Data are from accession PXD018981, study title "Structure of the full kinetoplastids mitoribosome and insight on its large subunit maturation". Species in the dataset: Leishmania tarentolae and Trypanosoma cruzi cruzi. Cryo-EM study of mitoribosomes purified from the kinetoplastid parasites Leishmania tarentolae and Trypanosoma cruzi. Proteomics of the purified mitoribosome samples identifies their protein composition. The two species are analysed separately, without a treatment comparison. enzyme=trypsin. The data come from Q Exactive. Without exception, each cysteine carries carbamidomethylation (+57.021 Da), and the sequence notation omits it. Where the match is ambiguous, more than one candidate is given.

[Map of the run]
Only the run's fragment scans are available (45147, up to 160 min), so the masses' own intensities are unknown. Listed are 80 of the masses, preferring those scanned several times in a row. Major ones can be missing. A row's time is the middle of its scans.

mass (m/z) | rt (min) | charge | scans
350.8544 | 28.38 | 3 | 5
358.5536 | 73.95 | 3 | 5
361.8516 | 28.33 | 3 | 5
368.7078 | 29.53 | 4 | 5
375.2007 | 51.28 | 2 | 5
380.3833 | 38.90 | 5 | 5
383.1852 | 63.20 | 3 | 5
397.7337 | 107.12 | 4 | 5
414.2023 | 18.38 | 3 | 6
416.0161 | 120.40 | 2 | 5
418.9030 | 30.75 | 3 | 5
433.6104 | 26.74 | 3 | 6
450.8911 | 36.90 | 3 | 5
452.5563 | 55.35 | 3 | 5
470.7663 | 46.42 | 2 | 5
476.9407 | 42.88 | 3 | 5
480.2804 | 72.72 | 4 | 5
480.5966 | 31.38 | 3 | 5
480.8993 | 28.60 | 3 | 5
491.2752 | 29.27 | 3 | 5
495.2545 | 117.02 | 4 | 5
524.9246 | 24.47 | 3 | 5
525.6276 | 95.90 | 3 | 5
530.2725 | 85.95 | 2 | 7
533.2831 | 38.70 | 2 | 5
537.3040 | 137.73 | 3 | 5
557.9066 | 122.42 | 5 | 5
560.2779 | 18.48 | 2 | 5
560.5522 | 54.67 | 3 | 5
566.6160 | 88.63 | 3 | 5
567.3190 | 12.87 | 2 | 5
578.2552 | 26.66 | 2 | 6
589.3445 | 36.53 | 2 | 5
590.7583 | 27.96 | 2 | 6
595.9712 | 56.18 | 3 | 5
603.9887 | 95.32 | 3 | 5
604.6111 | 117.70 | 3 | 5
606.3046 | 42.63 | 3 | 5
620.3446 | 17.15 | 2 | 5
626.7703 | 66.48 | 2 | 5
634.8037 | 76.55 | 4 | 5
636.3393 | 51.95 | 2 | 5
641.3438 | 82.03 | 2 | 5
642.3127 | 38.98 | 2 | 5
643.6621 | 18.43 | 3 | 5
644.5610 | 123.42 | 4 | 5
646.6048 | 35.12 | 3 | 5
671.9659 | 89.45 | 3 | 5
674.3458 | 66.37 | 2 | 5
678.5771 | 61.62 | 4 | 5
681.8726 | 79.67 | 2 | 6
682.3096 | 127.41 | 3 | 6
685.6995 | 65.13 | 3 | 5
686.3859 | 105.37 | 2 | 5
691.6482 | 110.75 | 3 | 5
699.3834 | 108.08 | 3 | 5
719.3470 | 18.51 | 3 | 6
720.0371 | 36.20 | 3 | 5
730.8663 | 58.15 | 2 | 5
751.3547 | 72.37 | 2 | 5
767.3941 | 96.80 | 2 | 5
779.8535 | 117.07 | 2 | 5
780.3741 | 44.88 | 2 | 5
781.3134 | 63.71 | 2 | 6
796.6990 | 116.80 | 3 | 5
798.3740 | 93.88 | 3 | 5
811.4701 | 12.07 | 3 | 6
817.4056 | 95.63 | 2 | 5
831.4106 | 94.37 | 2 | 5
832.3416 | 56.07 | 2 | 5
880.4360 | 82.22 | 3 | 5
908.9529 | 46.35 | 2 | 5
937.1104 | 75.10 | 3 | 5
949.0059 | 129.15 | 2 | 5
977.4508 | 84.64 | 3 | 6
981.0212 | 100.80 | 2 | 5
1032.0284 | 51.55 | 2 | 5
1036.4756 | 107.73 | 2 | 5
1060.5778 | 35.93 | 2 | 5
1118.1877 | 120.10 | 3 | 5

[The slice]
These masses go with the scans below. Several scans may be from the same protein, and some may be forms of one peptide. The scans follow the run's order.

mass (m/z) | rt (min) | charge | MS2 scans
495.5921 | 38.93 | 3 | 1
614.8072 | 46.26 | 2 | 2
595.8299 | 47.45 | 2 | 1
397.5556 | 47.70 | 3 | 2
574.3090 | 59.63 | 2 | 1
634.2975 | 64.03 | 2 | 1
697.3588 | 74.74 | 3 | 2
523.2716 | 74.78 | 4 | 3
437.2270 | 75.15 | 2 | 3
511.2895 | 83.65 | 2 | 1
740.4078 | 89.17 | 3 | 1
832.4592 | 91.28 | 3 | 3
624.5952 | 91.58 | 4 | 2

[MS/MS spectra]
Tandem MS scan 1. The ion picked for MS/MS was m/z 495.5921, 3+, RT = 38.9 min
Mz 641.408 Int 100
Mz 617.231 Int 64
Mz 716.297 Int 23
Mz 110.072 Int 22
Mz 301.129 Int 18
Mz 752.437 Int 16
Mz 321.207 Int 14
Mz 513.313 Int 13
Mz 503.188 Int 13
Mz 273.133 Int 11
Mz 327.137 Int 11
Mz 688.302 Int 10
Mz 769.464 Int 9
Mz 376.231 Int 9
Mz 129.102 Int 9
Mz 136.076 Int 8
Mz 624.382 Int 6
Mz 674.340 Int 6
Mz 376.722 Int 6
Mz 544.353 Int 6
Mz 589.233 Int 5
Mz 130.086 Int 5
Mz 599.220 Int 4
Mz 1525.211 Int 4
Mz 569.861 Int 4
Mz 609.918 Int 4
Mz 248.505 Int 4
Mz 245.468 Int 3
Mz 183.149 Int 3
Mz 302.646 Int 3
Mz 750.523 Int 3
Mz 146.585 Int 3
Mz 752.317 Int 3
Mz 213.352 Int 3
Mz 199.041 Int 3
Fragment ions: 544.35 y4, 641.41 y5, 321.21 y5 2+, 769.46 y6, 301.13 b2, 503.19 b4, 617.23 b5, 716.30 b6, 129.10 y1-H2O, 130.09 y1-NH3, 624.38 y5-NH3, 752.44 y6-NH3, 376.72 y6-NH3 2+, 599.22 b5-H2O, 273.13 a2, 589.23 a5, 688.30 a6, 110.07 imm H, 136.08 imm Y
Proposed peptide: HYSDNVQPLRQK
Confidence: 0.99

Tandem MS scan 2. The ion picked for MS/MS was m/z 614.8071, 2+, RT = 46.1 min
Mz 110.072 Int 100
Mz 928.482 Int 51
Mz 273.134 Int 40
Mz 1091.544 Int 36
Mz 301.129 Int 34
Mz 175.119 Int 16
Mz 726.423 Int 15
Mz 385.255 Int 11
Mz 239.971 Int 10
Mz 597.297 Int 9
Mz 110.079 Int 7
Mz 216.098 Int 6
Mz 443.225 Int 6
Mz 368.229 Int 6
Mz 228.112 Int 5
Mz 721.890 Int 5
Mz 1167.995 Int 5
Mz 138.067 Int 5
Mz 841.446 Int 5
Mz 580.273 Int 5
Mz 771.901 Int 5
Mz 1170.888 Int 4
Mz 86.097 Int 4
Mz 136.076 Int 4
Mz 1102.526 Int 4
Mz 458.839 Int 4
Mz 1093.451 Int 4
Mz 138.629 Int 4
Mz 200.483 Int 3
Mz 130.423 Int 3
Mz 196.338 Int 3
Fragment ions: 175.12 y1, 385.26 y3, 726.42 y6, 841.45 y7, 928.48 y8, 1091.54 y9, 301.13 b2, 368.23 y3-NH3, 273.13 a2, 86.10 imm L/I, 110.07 imm H, 136.08 imm Y
Proposed peptide: HYSDNVQPLR
Confidence: 0.99

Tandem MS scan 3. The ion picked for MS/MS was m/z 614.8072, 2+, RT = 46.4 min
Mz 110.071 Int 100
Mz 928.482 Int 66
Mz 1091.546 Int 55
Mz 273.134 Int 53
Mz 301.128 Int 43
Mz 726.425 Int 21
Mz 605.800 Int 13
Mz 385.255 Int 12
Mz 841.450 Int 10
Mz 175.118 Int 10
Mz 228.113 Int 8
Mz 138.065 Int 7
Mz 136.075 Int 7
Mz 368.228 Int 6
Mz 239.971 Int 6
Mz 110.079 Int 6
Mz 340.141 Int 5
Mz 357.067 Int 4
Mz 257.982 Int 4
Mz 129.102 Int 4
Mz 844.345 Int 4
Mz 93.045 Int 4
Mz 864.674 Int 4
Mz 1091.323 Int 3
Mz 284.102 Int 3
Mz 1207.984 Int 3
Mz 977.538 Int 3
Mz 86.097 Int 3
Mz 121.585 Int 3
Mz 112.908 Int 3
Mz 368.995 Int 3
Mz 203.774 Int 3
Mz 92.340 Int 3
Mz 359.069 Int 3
Same precursor as scan 2 and at about the same time. Recurring here: scan 2's b2, y1, y3, y6, y7, y8 and y9.
Fragment ions: 175.12 y1, 385.26 y3, 726.43 y6, 841.45 y7, 928.48 y8, 1091.55 y9, 301.13 b2, 368.23 y3-NH3, 273.13 a2, 605.80 precursor-H2O 2+, 86.10 imm L/I, 110.07 imm H, 136.08 imm Y
Proposed peptide: HYSDNVQPLR
Confidence: 0.99

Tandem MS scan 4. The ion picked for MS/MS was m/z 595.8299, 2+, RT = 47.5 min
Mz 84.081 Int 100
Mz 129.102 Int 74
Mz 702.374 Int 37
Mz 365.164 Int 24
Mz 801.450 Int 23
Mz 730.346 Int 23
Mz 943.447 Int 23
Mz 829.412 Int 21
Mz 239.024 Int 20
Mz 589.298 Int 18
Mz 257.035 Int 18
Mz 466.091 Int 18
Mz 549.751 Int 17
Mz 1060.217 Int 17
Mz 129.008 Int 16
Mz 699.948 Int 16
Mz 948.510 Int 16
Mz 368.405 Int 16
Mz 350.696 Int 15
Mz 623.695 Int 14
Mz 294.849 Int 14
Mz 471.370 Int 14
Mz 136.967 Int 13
Fragment ions: 589.30 y5, 702.37 y6, 801.45 y7, 948.51 y8, 129.10 y1-H2O, 84.08 imm K-NH3
Proposed peptide: KNFVLDQQAK
Confidence: 0.90

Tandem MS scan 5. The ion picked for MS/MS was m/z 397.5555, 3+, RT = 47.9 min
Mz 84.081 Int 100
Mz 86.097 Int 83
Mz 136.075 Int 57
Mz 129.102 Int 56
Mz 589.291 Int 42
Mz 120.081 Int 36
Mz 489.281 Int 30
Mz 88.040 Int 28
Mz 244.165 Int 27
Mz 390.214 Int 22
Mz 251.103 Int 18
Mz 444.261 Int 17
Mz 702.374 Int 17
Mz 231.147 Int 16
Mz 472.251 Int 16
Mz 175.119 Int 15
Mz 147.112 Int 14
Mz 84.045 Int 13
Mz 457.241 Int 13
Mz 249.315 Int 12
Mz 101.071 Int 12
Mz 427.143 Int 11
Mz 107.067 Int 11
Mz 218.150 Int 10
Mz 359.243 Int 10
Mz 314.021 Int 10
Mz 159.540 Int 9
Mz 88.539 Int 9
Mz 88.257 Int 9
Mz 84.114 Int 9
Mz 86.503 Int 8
Fragment ions: 147.11 y1, 218.15 y2, 589.29 y5, 702.37 y6, 390.21 b3, 489.28 b4, 129.10 y1-H2O, 457.24 y4-NH3, 472.25 b4-NH3, 84.05 imm Q-NH3, 84.08 imm K-NH3, 86.10 imm L/I, 88.04 imm D, 101.07 imm Q, 120.08 imm F
Proposed peptide: KNFVLDQQAK
Confidence: 0.99

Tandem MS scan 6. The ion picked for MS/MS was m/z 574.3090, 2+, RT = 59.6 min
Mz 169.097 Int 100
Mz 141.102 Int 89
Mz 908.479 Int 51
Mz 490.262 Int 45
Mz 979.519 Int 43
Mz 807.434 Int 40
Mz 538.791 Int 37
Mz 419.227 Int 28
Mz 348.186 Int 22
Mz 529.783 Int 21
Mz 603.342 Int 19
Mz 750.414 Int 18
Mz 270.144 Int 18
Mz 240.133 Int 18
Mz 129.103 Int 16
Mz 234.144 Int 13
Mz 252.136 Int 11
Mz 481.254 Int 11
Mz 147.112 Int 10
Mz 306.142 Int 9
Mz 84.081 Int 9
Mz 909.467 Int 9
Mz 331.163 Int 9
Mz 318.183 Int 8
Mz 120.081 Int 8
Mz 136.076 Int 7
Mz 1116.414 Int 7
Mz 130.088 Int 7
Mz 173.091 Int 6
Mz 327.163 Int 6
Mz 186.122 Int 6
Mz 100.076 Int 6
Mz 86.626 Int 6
Fragment ions: 147.11 y1, 234.14 y2, 348.19 y3, 419.23 y4, 490.26 y5, 603.34 y6, 750.41 y7, 807.43 y8, 908.48 y9, 979.52 y10, 538.79 y11 2+, 169.10 b2, 240.13 b3, 129.10 y1-H2O, 130.09 y1-NH3, 331.16 y3-NH3, 481.25 y10-H2O 2+, 529.78 y11-H2O 2+, 141.10 a2, 173.09 AT internal, 252.14 PAT-H2O internal, 270.14 PAT internal, 306.14 TGF internal, 318.18 GFI internal, 327.16 PATG internal, 84.08 imm K-NH3, 120.08 imm F
Proposed peptide: APATGFIAANSK
Confidence: 0.99

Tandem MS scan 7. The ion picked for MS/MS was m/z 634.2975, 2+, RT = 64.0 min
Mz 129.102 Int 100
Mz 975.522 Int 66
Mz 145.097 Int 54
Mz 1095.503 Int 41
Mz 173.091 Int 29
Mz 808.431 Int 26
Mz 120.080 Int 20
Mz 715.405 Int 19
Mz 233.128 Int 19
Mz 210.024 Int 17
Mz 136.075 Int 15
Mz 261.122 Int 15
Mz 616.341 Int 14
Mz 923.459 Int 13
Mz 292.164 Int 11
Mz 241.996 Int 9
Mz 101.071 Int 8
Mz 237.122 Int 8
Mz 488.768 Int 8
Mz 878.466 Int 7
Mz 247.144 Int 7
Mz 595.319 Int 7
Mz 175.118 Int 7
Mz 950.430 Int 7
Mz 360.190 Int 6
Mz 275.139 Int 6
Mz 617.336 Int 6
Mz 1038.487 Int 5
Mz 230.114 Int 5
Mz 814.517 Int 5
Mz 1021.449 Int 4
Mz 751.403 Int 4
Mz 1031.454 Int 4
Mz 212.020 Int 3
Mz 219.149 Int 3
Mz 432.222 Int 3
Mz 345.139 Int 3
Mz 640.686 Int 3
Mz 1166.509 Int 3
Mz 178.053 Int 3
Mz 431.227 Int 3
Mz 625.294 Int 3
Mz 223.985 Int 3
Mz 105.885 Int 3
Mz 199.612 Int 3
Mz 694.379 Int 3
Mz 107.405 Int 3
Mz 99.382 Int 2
Fragment ions: 237.12 y2, 595.32 y5, 694.38 y6, 751.40 y7, 808.43 y8, 923.46 y9, 1038.49 y10, 1095.50 y11, 173.09 b2, 230.11 b3, 345.14 b4, 1021.45 y10-NH3, 145.10 a2, 625.29 precursor-H2O 2+, 120.08 imm F
Proposed peptide: TAGDDGGVRTTFA
Confidence: 0.99

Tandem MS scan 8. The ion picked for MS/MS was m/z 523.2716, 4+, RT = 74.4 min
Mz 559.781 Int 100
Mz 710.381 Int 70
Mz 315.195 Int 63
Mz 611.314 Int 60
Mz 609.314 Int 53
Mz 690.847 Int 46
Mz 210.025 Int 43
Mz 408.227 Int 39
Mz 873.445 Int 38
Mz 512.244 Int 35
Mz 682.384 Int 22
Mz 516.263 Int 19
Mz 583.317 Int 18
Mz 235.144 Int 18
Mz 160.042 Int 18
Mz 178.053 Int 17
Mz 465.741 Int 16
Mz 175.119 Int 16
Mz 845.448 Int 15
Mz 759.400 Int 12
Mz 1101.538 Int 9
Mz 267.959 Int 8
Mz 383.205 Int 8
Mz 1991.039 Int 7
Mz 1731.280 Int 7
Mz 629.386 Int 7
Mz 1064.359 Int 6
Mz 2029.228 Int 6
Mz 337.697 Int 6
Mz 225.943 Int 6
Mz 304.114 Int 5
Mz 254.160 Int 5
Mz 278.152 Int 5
Fragment ions: 175.12 y1, 629.39 y5, 315.20 y5 2+, 408.23 y7 2+, 465.74 y8 2+, 516.26 y9 2+, 559.78 y10 2+, 609.31 y11 2+, 690.85 y12 2+, 254.16 b2, 383.21 b3, 512.24 b4, 611.31 b5, 710.38 b6, 873.45 b7, 583.32 a5, 682.38 a6, 845.45 a7, 304.11 STD internal
Proposed peptide: RPEEVVYVSTDADQGLRR
Confidence: 0.99

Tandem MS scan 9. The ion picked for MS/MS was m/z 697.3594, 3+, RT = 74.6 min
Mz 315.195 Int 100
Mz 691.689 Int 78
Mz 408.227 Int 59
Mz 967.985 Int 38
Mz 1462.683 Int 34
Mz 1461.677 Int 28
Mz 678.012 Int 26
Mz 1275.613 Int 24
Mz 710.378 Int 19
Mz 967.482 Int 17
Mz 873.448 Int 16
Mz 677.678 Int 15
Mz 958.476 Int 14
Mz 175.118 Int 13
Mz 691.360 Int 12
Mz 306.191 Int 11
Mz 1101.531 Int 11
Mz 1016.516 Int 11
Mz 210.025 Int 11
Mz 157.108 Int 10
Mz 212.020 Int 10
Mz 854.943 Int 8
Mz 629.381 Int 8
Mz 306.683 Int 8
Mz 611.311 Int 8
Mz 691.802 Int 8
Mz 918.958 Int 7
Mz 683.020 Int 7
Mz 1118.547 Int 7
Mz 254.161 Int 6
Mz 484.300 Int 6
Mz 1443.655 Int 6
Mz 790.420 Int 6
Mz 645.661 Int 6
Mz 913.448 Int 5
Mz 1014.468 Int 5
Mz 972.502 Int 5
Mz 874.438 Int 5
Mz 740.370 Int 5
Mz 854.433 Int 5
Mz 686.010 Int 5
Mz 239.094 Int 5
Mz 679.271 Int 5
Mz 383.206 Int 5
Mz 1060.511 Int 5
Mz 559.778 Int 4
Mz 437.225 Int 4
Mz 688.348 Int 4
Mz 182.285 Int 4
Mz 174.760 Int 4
The same neutral mass as scan 8, at another charge and at about the same time. Recurring here: that scan's b5, b6, b7, y1, y5, y5 2+, y7 2+ and y10 2+.
Fragment ions: 175.12 y1, 629.38 y5, 315.20 y5 2+, 408.23 y7 2+, 1118.55 y10, 559.78 y10 2+, 740.37 y13 2+, 854.43 y15 2+, 918.96 y16 2+, 967.48 y17 2+, 254.16 b2, 383.21 b3, 611.31 b5, 710.38 b6, 873.45 b7, 437.23 b7 2+, 972.50 b8, 1275.61 b11, 1461.68 b13, 958.48 b17 2+, 157.11 y1-H2O, 484.30 y4-NH3, 306.68 y5-NH3 2+, 913.45 y8-NH3, 1101.53 y10-NH3, 1443.66 b13-H2O, 691.36 precursor-H2O 3+, 691.69 precursor-NH3 3+, 967.99 y17 2+ iso1, 1462.68 b13 iso1
Proposed peptide: RPEEVVYVSTDADQGLRR
Confidence: 0.99

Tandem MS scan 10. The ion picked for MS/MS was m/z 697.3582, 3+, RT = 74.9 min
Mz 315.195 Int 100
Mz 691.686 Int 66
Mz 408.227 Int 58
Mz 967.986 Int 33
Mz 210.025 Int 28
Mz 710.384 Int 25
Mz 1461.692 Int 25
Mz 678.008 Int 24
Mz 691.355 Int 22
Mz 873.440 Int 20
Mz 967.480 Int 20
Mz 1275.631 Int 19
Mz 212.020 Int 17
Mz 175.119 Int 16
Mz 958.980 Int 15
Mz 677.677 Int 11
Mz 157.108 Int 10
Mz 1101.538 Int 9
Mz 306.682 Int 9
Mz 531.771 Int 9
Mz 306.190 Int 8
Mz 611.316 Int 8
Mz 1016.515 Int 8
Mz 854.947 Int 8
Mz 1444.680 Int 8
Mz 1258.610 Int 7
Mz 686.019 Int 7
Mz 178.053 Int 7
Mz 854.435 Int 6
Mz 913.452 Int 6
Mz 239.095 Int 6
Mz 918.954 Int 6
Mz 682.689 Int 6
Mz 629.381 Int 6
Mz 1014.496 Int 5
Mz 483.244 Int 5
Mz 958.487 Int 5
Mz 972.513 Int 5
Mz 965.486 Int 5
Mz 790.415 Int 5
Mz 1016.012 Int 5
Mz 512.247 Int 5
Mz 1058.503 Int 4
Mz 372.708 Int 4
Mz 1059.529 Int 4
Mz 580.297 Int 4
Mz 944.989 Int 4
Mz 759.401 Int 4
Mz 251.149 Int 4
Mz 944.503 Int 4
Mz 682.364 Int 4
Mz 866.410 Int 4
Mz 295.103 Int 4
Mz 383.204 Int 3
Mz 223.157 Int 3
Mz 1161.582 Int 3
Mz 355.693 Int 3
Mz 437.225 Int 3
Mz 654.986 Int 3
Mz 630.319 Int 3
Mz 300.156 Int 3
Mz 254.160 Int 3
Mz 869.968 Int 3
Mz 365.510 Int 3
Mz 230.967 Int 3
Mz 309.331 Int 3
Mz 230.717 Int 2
Same precursor as scan 9 and at about the same time. Recurring here: that scan's b17 2+, y1, y5, y5 2+, y7 2+, y15 2+, y16 2+ and y17 2+.
Fragment ions: 175.12 y1, 629.38 y5, 315.20 y5 2+, 372.71 y6 2+, 408.23 y7 2+, 854.44 y15 2+, 918.95 y16 2+, 967.48 y17 2+, 254.16 b2, 383.20 b3, 512.25 b4, 611.32 b5, 710.38 b6, 355.69 b6 2+, 873.44 b7, 437.23 b7 2+, 972.51 b8, 1059.53 b9, 1275.63 b11, 1461.69 b13, 958.49 b17 2+, 157.11 y1-H2O, 306.68 y5-NH3 2+, 913.45 y8-NH3, 1014.50 y9-NH3, 1101.54 y10-NH3, 958.98 y17-NH3 2+, 1258.61 b11-NH3, 1444.68 b13-NH3, 691.36 precursor-H2O 3+, 691.69 precursor-NH3 3+, 967.99 y17 2+ iso1
Proposed peptide: RPEEVVYVSTDADQGLRR
Confidence: 0.99

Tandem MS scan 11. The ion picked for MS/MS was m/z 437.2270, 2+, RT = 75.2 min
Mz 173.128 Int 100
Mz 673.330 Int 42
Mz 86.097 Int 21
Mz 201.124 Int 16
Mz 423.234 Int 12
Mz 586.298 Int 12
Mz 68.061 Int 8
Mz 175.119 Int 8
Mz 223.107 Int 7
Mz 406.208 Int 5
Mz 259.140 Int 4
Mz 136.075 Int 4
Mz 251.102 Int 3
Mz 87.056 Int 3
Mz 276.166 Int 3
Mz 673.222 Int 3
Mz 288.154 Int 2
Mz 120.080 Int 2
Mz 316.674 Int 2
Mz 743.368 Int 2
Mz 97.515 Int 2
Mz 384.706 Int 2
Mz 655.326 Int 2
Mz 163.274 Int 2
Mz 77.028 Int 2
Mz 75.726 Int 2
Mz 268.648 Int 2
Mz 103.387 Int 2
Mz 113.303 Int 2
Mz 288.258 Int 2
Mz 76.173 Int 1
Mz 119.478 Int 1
Fragment ions: 175.12 y1, 276.17 y2, 423.23 y3, 586.30 y4, 673.33 y5, 201.12 b2, 288.15 b3, 259.14 y2-NH3, 406.21 y3-NH3, 384.71 y6-H2O 2+, 173.13 a2, 223.11 SY-CO internal, 251.10 SY internal, 86.10 imm L/I, 120.08 imm F, 136.08 imm Y
Proposed peptide: SLSYFTR
Confidence: 0.99

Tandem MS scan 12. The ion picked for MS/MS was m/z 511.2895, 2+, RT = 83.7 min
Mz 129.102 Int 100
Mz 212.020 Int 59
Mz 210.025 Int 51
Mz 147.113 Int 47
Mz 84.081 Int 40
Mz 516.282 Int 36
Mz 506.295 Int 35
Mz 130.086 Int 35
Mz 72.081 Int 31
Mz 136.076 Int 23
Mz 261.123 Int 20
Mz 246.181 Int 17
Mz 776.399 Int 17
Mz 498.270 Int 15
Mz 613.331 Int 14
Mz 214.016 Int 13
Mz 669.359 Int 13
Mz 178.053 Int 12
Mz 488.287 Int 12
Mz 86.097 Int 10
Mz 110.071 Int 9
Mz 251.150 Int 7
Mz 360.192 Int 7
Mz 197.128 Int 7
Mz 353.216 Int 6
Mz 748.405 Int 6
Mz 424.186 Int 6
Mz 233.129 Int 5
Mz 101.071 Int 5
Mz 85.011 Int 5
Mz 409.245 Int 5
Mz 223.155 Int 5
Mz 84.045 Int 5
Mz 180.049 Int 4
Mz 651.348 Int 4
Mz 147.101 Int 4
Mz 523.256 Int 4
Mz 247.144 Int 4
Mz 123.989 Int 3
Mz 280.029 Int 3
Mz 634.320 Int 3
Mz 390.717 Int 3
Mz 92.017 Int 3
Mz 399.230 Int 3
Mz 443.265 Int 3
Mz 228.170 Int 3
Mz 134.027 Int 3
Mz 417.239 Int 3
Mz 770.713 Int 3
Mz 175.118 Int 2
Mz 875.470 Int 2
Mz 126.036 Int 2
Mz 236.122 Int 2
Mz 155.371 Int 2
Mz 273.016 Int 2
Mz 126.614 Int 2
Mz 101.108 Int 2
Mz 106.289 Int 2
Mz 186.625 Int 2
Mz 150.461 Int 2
Fragment ions: 147.11 y1, 246.18 y2, 409.25 y3, 506.30 y4, 669.36 y5, 399.23 y6 2+, 353.22 b3, 516.28 b4, 613.33 b5, 776.40 b6, 875.47 b7, 129.10 y1-H2O, 130.09 y1-NH3, 228.17 y2-H2O, 488.29 y4-H2O, 390.72 y6-NH3 2+, 498.27 b4-H2O, 84.05 a1, 197.13 a2, 748.41 a6, 233.13 YP-CO internal, 261.12 YP internal, 360.19 PYV internal, 424.19 YPY internal, 523.26 YPYV internal, 72.08 imm V, 84.08 imm K-NH3, 86.10 imm L/I, 101.07 imm Q, 101.11 imm K, 136.08 imm Y
Proposed peptide: [-17.0265]-QLKYPYVK
Confidence: 0.99

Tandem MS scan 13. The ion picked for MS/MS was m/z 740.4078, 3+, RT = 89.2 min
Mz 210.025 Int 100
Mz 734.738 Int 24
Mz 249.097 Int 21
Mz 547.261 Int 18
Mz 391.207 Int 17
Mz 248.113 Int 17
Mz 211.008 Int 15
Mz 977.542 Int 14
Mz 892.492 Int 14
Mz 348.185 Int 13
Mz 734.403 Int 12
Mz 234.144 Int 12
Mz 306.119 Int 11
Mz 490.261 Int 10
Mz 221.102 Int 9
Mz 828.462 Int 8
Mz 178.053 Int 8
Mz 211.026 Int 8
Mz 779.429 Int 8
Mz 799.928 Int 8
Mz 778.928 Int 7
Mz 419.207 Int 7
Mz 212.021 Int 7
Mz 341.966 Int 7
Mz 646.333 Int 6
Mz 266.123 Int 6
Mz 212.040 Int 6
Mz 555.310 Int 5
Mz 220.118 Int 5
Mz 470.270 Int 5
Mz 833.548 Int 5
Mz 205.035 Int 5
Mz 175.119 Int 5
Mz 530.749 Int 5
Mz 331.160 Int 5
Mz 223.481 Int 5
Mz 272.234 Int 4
Relative to scan 6, this peptide measures about 1071.60 Da heavier. Shared peaks include scan 6's y2, y3 and y5.
Fragment ions: 234.14 y2, 348.19 y3, 490.26 y5, 778.93 y16 2+, 828.46 y17 2+, 892.49 y18 2+, 977.54 y20 2+, 266.12 b2, 331.16 y3-NH3, 248.11 b2-H2O, 249.10 b2-NH3, 306.12 b3-NH3, 547.26 b5-NH3, 646.33 b6-NH3, 799.93 b16-H2O 2+, 734.40 precursor-H2O 3+, 734.74 precursor-H2O 3+ iso1, 779.43 y16 2+ iso1
Proposed peptide: QHGIQVGPVRAPATGFIAANSK
Confidence: 0.90

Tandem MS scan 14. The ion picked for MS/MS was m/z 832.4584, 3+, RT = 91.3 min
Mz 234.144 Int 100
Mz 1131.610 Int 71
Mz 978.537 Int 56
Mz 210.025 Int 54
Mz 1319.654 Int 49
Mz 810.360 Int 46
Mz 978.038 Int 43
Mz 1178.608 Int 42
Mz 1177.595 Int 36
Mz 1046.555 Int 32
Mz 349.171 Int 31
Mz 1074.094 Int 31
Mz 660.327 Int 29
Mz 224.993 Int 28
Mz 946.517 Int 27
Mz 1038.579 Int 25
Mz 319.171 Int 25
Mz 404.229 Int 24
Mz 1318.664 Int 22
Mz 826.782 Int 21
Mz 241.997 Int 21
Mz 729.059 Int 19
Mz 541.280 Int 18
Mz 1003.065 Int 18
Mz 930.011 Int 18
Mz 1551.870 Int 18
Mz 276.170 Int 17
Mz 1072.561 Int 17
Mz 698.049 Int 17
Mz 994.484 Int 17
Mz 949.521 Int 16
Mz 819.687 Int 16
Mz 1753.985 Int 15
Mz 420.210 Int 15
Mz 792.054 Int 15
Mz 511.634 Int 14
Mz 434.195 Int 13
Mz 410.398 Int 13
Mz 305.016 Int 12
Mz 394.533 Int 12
Fragment ions: 234.14 y2, 349.17 y3, 420.21 y4, 949.52 y19 2+, 978.04 y20 2+, 698.05 y21 3+, 276.17 b2, 404.23 b3, 946.52 b18 2+, 1003.07 b19 2+, 1038.58 b20 2+, 1074.09 b21 2+, 1131.61 b22 2+, 826.78 precursor-NH3 3+, 978.54 y20 2+ iso1
Proposed peptide: FKQHGIQVGPVRAPATGFIAAN[+0.9840]SK
Confidence: 0.90

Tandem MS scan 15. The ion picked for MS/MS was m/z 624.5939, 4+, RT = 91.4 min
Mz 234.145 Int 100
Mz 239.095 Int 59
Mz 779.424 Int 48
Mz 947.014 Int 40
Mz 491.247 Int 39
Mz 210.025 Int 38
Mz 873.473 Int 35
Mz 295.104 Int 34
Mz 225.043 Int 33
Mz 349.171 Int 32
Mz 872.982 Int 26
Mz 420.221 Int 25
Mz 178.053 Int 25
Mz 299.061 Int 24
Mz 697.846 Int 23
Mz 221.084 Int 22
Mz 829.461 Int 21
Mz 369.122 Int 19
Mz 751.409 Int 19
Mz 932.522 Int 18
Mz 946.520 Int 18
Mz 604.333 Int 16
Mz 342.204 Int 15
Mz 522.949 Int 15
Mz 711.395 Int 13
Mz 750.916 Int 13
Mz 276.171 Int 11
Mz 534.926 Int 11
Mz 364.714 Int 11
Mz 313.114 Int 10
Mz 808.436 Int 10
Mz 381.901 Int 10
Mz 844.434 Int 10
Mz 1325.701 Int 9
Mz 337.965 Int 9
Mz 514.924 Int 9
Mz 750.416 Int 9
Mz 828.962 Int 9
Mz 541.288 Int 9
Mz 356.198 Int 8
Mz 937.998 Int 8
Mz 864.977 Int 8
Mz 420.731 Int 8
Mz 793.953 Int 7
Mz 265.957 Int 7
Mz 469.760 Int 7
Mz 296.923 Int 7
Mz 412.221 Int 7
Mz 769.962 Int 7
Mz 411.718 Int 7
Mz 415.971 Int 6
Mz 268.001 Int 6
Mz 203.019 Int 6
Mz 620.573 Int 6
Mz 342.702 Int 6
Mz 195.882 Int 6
Same neutral mass as scan 14, at another charge and at about the same time. Recurring here: scan 14's b2, b18 2+, y2 and y3.
Fragment ions: 234.15 y2, 349.17 y3, 491.25 y5, 604.33 y6, 751.41 y7, 750.92 y15 2+, 779.42 y16 2+, 828.96 y17 2+, 276.17 b2, 541.29 b4, 711.40 b6, 356.20 b6 2+, 469.76 b8 2+, 793.95 b15 2+, 872.98 b17 2+, 946.52 b18 2+, 411.72 b7-NH3 2+, 938.00 b18-NH3 2+, 412.22 b7-NH3 2+ iso1, 947.01 b18 2+ iso1
Proposed peptide: FKQHGIQVGPVRAPATGFIAAN[+0.9840]SK
Confidence: 0.99

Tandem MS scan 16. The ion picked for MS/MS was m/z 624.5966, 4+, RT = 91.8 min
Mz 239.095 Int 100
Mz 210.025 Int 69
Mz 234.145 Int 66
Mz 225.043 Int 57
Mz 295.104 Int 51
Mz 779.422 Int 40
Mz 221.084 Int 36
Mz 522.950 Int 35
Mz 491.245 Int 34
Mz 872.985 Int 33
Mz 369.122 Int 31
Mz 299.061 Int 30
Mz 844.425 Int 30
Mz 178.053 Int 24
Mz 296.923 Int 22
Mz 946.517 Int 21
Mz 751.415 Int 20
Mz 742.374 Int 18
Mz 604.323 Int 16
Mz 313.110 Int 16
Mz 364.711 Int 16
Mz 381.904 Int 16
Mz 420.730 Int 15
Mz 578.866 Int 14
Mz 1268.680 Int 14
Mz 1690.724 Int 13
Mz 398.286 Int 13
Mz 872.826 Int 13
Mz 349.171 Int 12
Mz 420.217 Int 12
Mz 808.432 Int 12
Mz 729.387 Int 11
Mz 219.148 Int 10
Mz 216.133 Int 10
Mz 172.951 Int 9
The same neutral mass as scan 14, in a different charge state and at about the same time. Shared peaks include that scan's b18 2+, y2 and y3.
Fragment ions: 234.15 y2, 349.17 y3, 491.25 y5, 604.32 y6, 779.42 y16 2+, 872.99 b17 2+, 946.52 b18 2+, 216.13 y2-H2O
Proposed peptide: FKQHGIQVGPVRAPATGFIAAN[+0.9840]SK
Confidence: 0.90

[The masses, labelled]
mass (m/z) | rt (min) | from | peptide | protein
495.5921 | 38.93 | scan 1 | HYSDNVQPLRQK | Uncharacterized protein (A0A7J6YAK2)
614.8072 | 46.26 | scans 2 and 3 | HYSDNVQPLR | Uncharacterized protein (A0A7J6YAK2)
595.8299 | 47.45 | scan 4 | KNFVLDQQAK | 39S ribosomal protein L28, mitochondrial (A0A640KN30)
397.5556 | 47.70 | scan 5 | KNFVLDQQAK | 39S ribosomal protein L28, mitochondrial (A0A640KN30)
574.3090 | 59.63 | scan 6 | APATGFIAANSK | Uncharacterized protein (A0A7J6YAK2)
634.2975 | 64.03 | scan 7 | TAGDDGGVRTTFA | Uncharacterized protein (A0A7J6YAK2)
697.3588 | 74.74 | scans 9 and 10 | RPEEVVYVSTDADQGLRR | Uncharacterized protein (A0A7J6YAK2)
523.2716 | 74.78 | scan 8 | RPEEVVYVSTDADQGLRR | Uncharacterized protein (A0A7J6YAK2)
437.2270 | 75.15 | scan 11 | SLSYFTR | Uncharacterized protein (A0A7J6YAK2)
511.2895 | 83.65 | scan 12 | [-17.0265]-QLKYPYVK | 39S ribosomal protein L28, mitochondrial (A0A640KN30)
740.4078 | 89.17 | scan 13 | QHGIQVGPVRAPATGFIAANSK | Uncharacterized protein (A0A7J6YAK2)
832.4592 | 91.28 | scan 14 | FKQHGIQVGPVRAPATGFIAAN[+0.9840]SK | Uncharacterized protein (A0A7J6YAK2)
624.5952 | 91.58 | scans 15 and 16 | FKQHGIQVGPVRAPATGFIAAN[+0.9840]SK | Uncharacterized protein (A0A7J6YAK2)

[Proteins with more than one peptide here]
- Scans 1, 2, 3, 6, 7, 8, 9, 10, 11, 13, 14, 15 and 16: 8 peptides of Uncharacterized protein (ECC02_003325, A0A7J6YAK2, Trypanosoma cruzi). These scans cover residues 1549-1597, 1650-1661 and 1766-1778 of its 1827 residues.
- Scans 4, 5 and 12: 2 peptides of 39S ribosomal protein L28, mitochondrial (LtaPh_3027400, A0A640KN30, Leishmania tarentolae). These scans cover residues 98-105 and 169-178 of its 234 residues.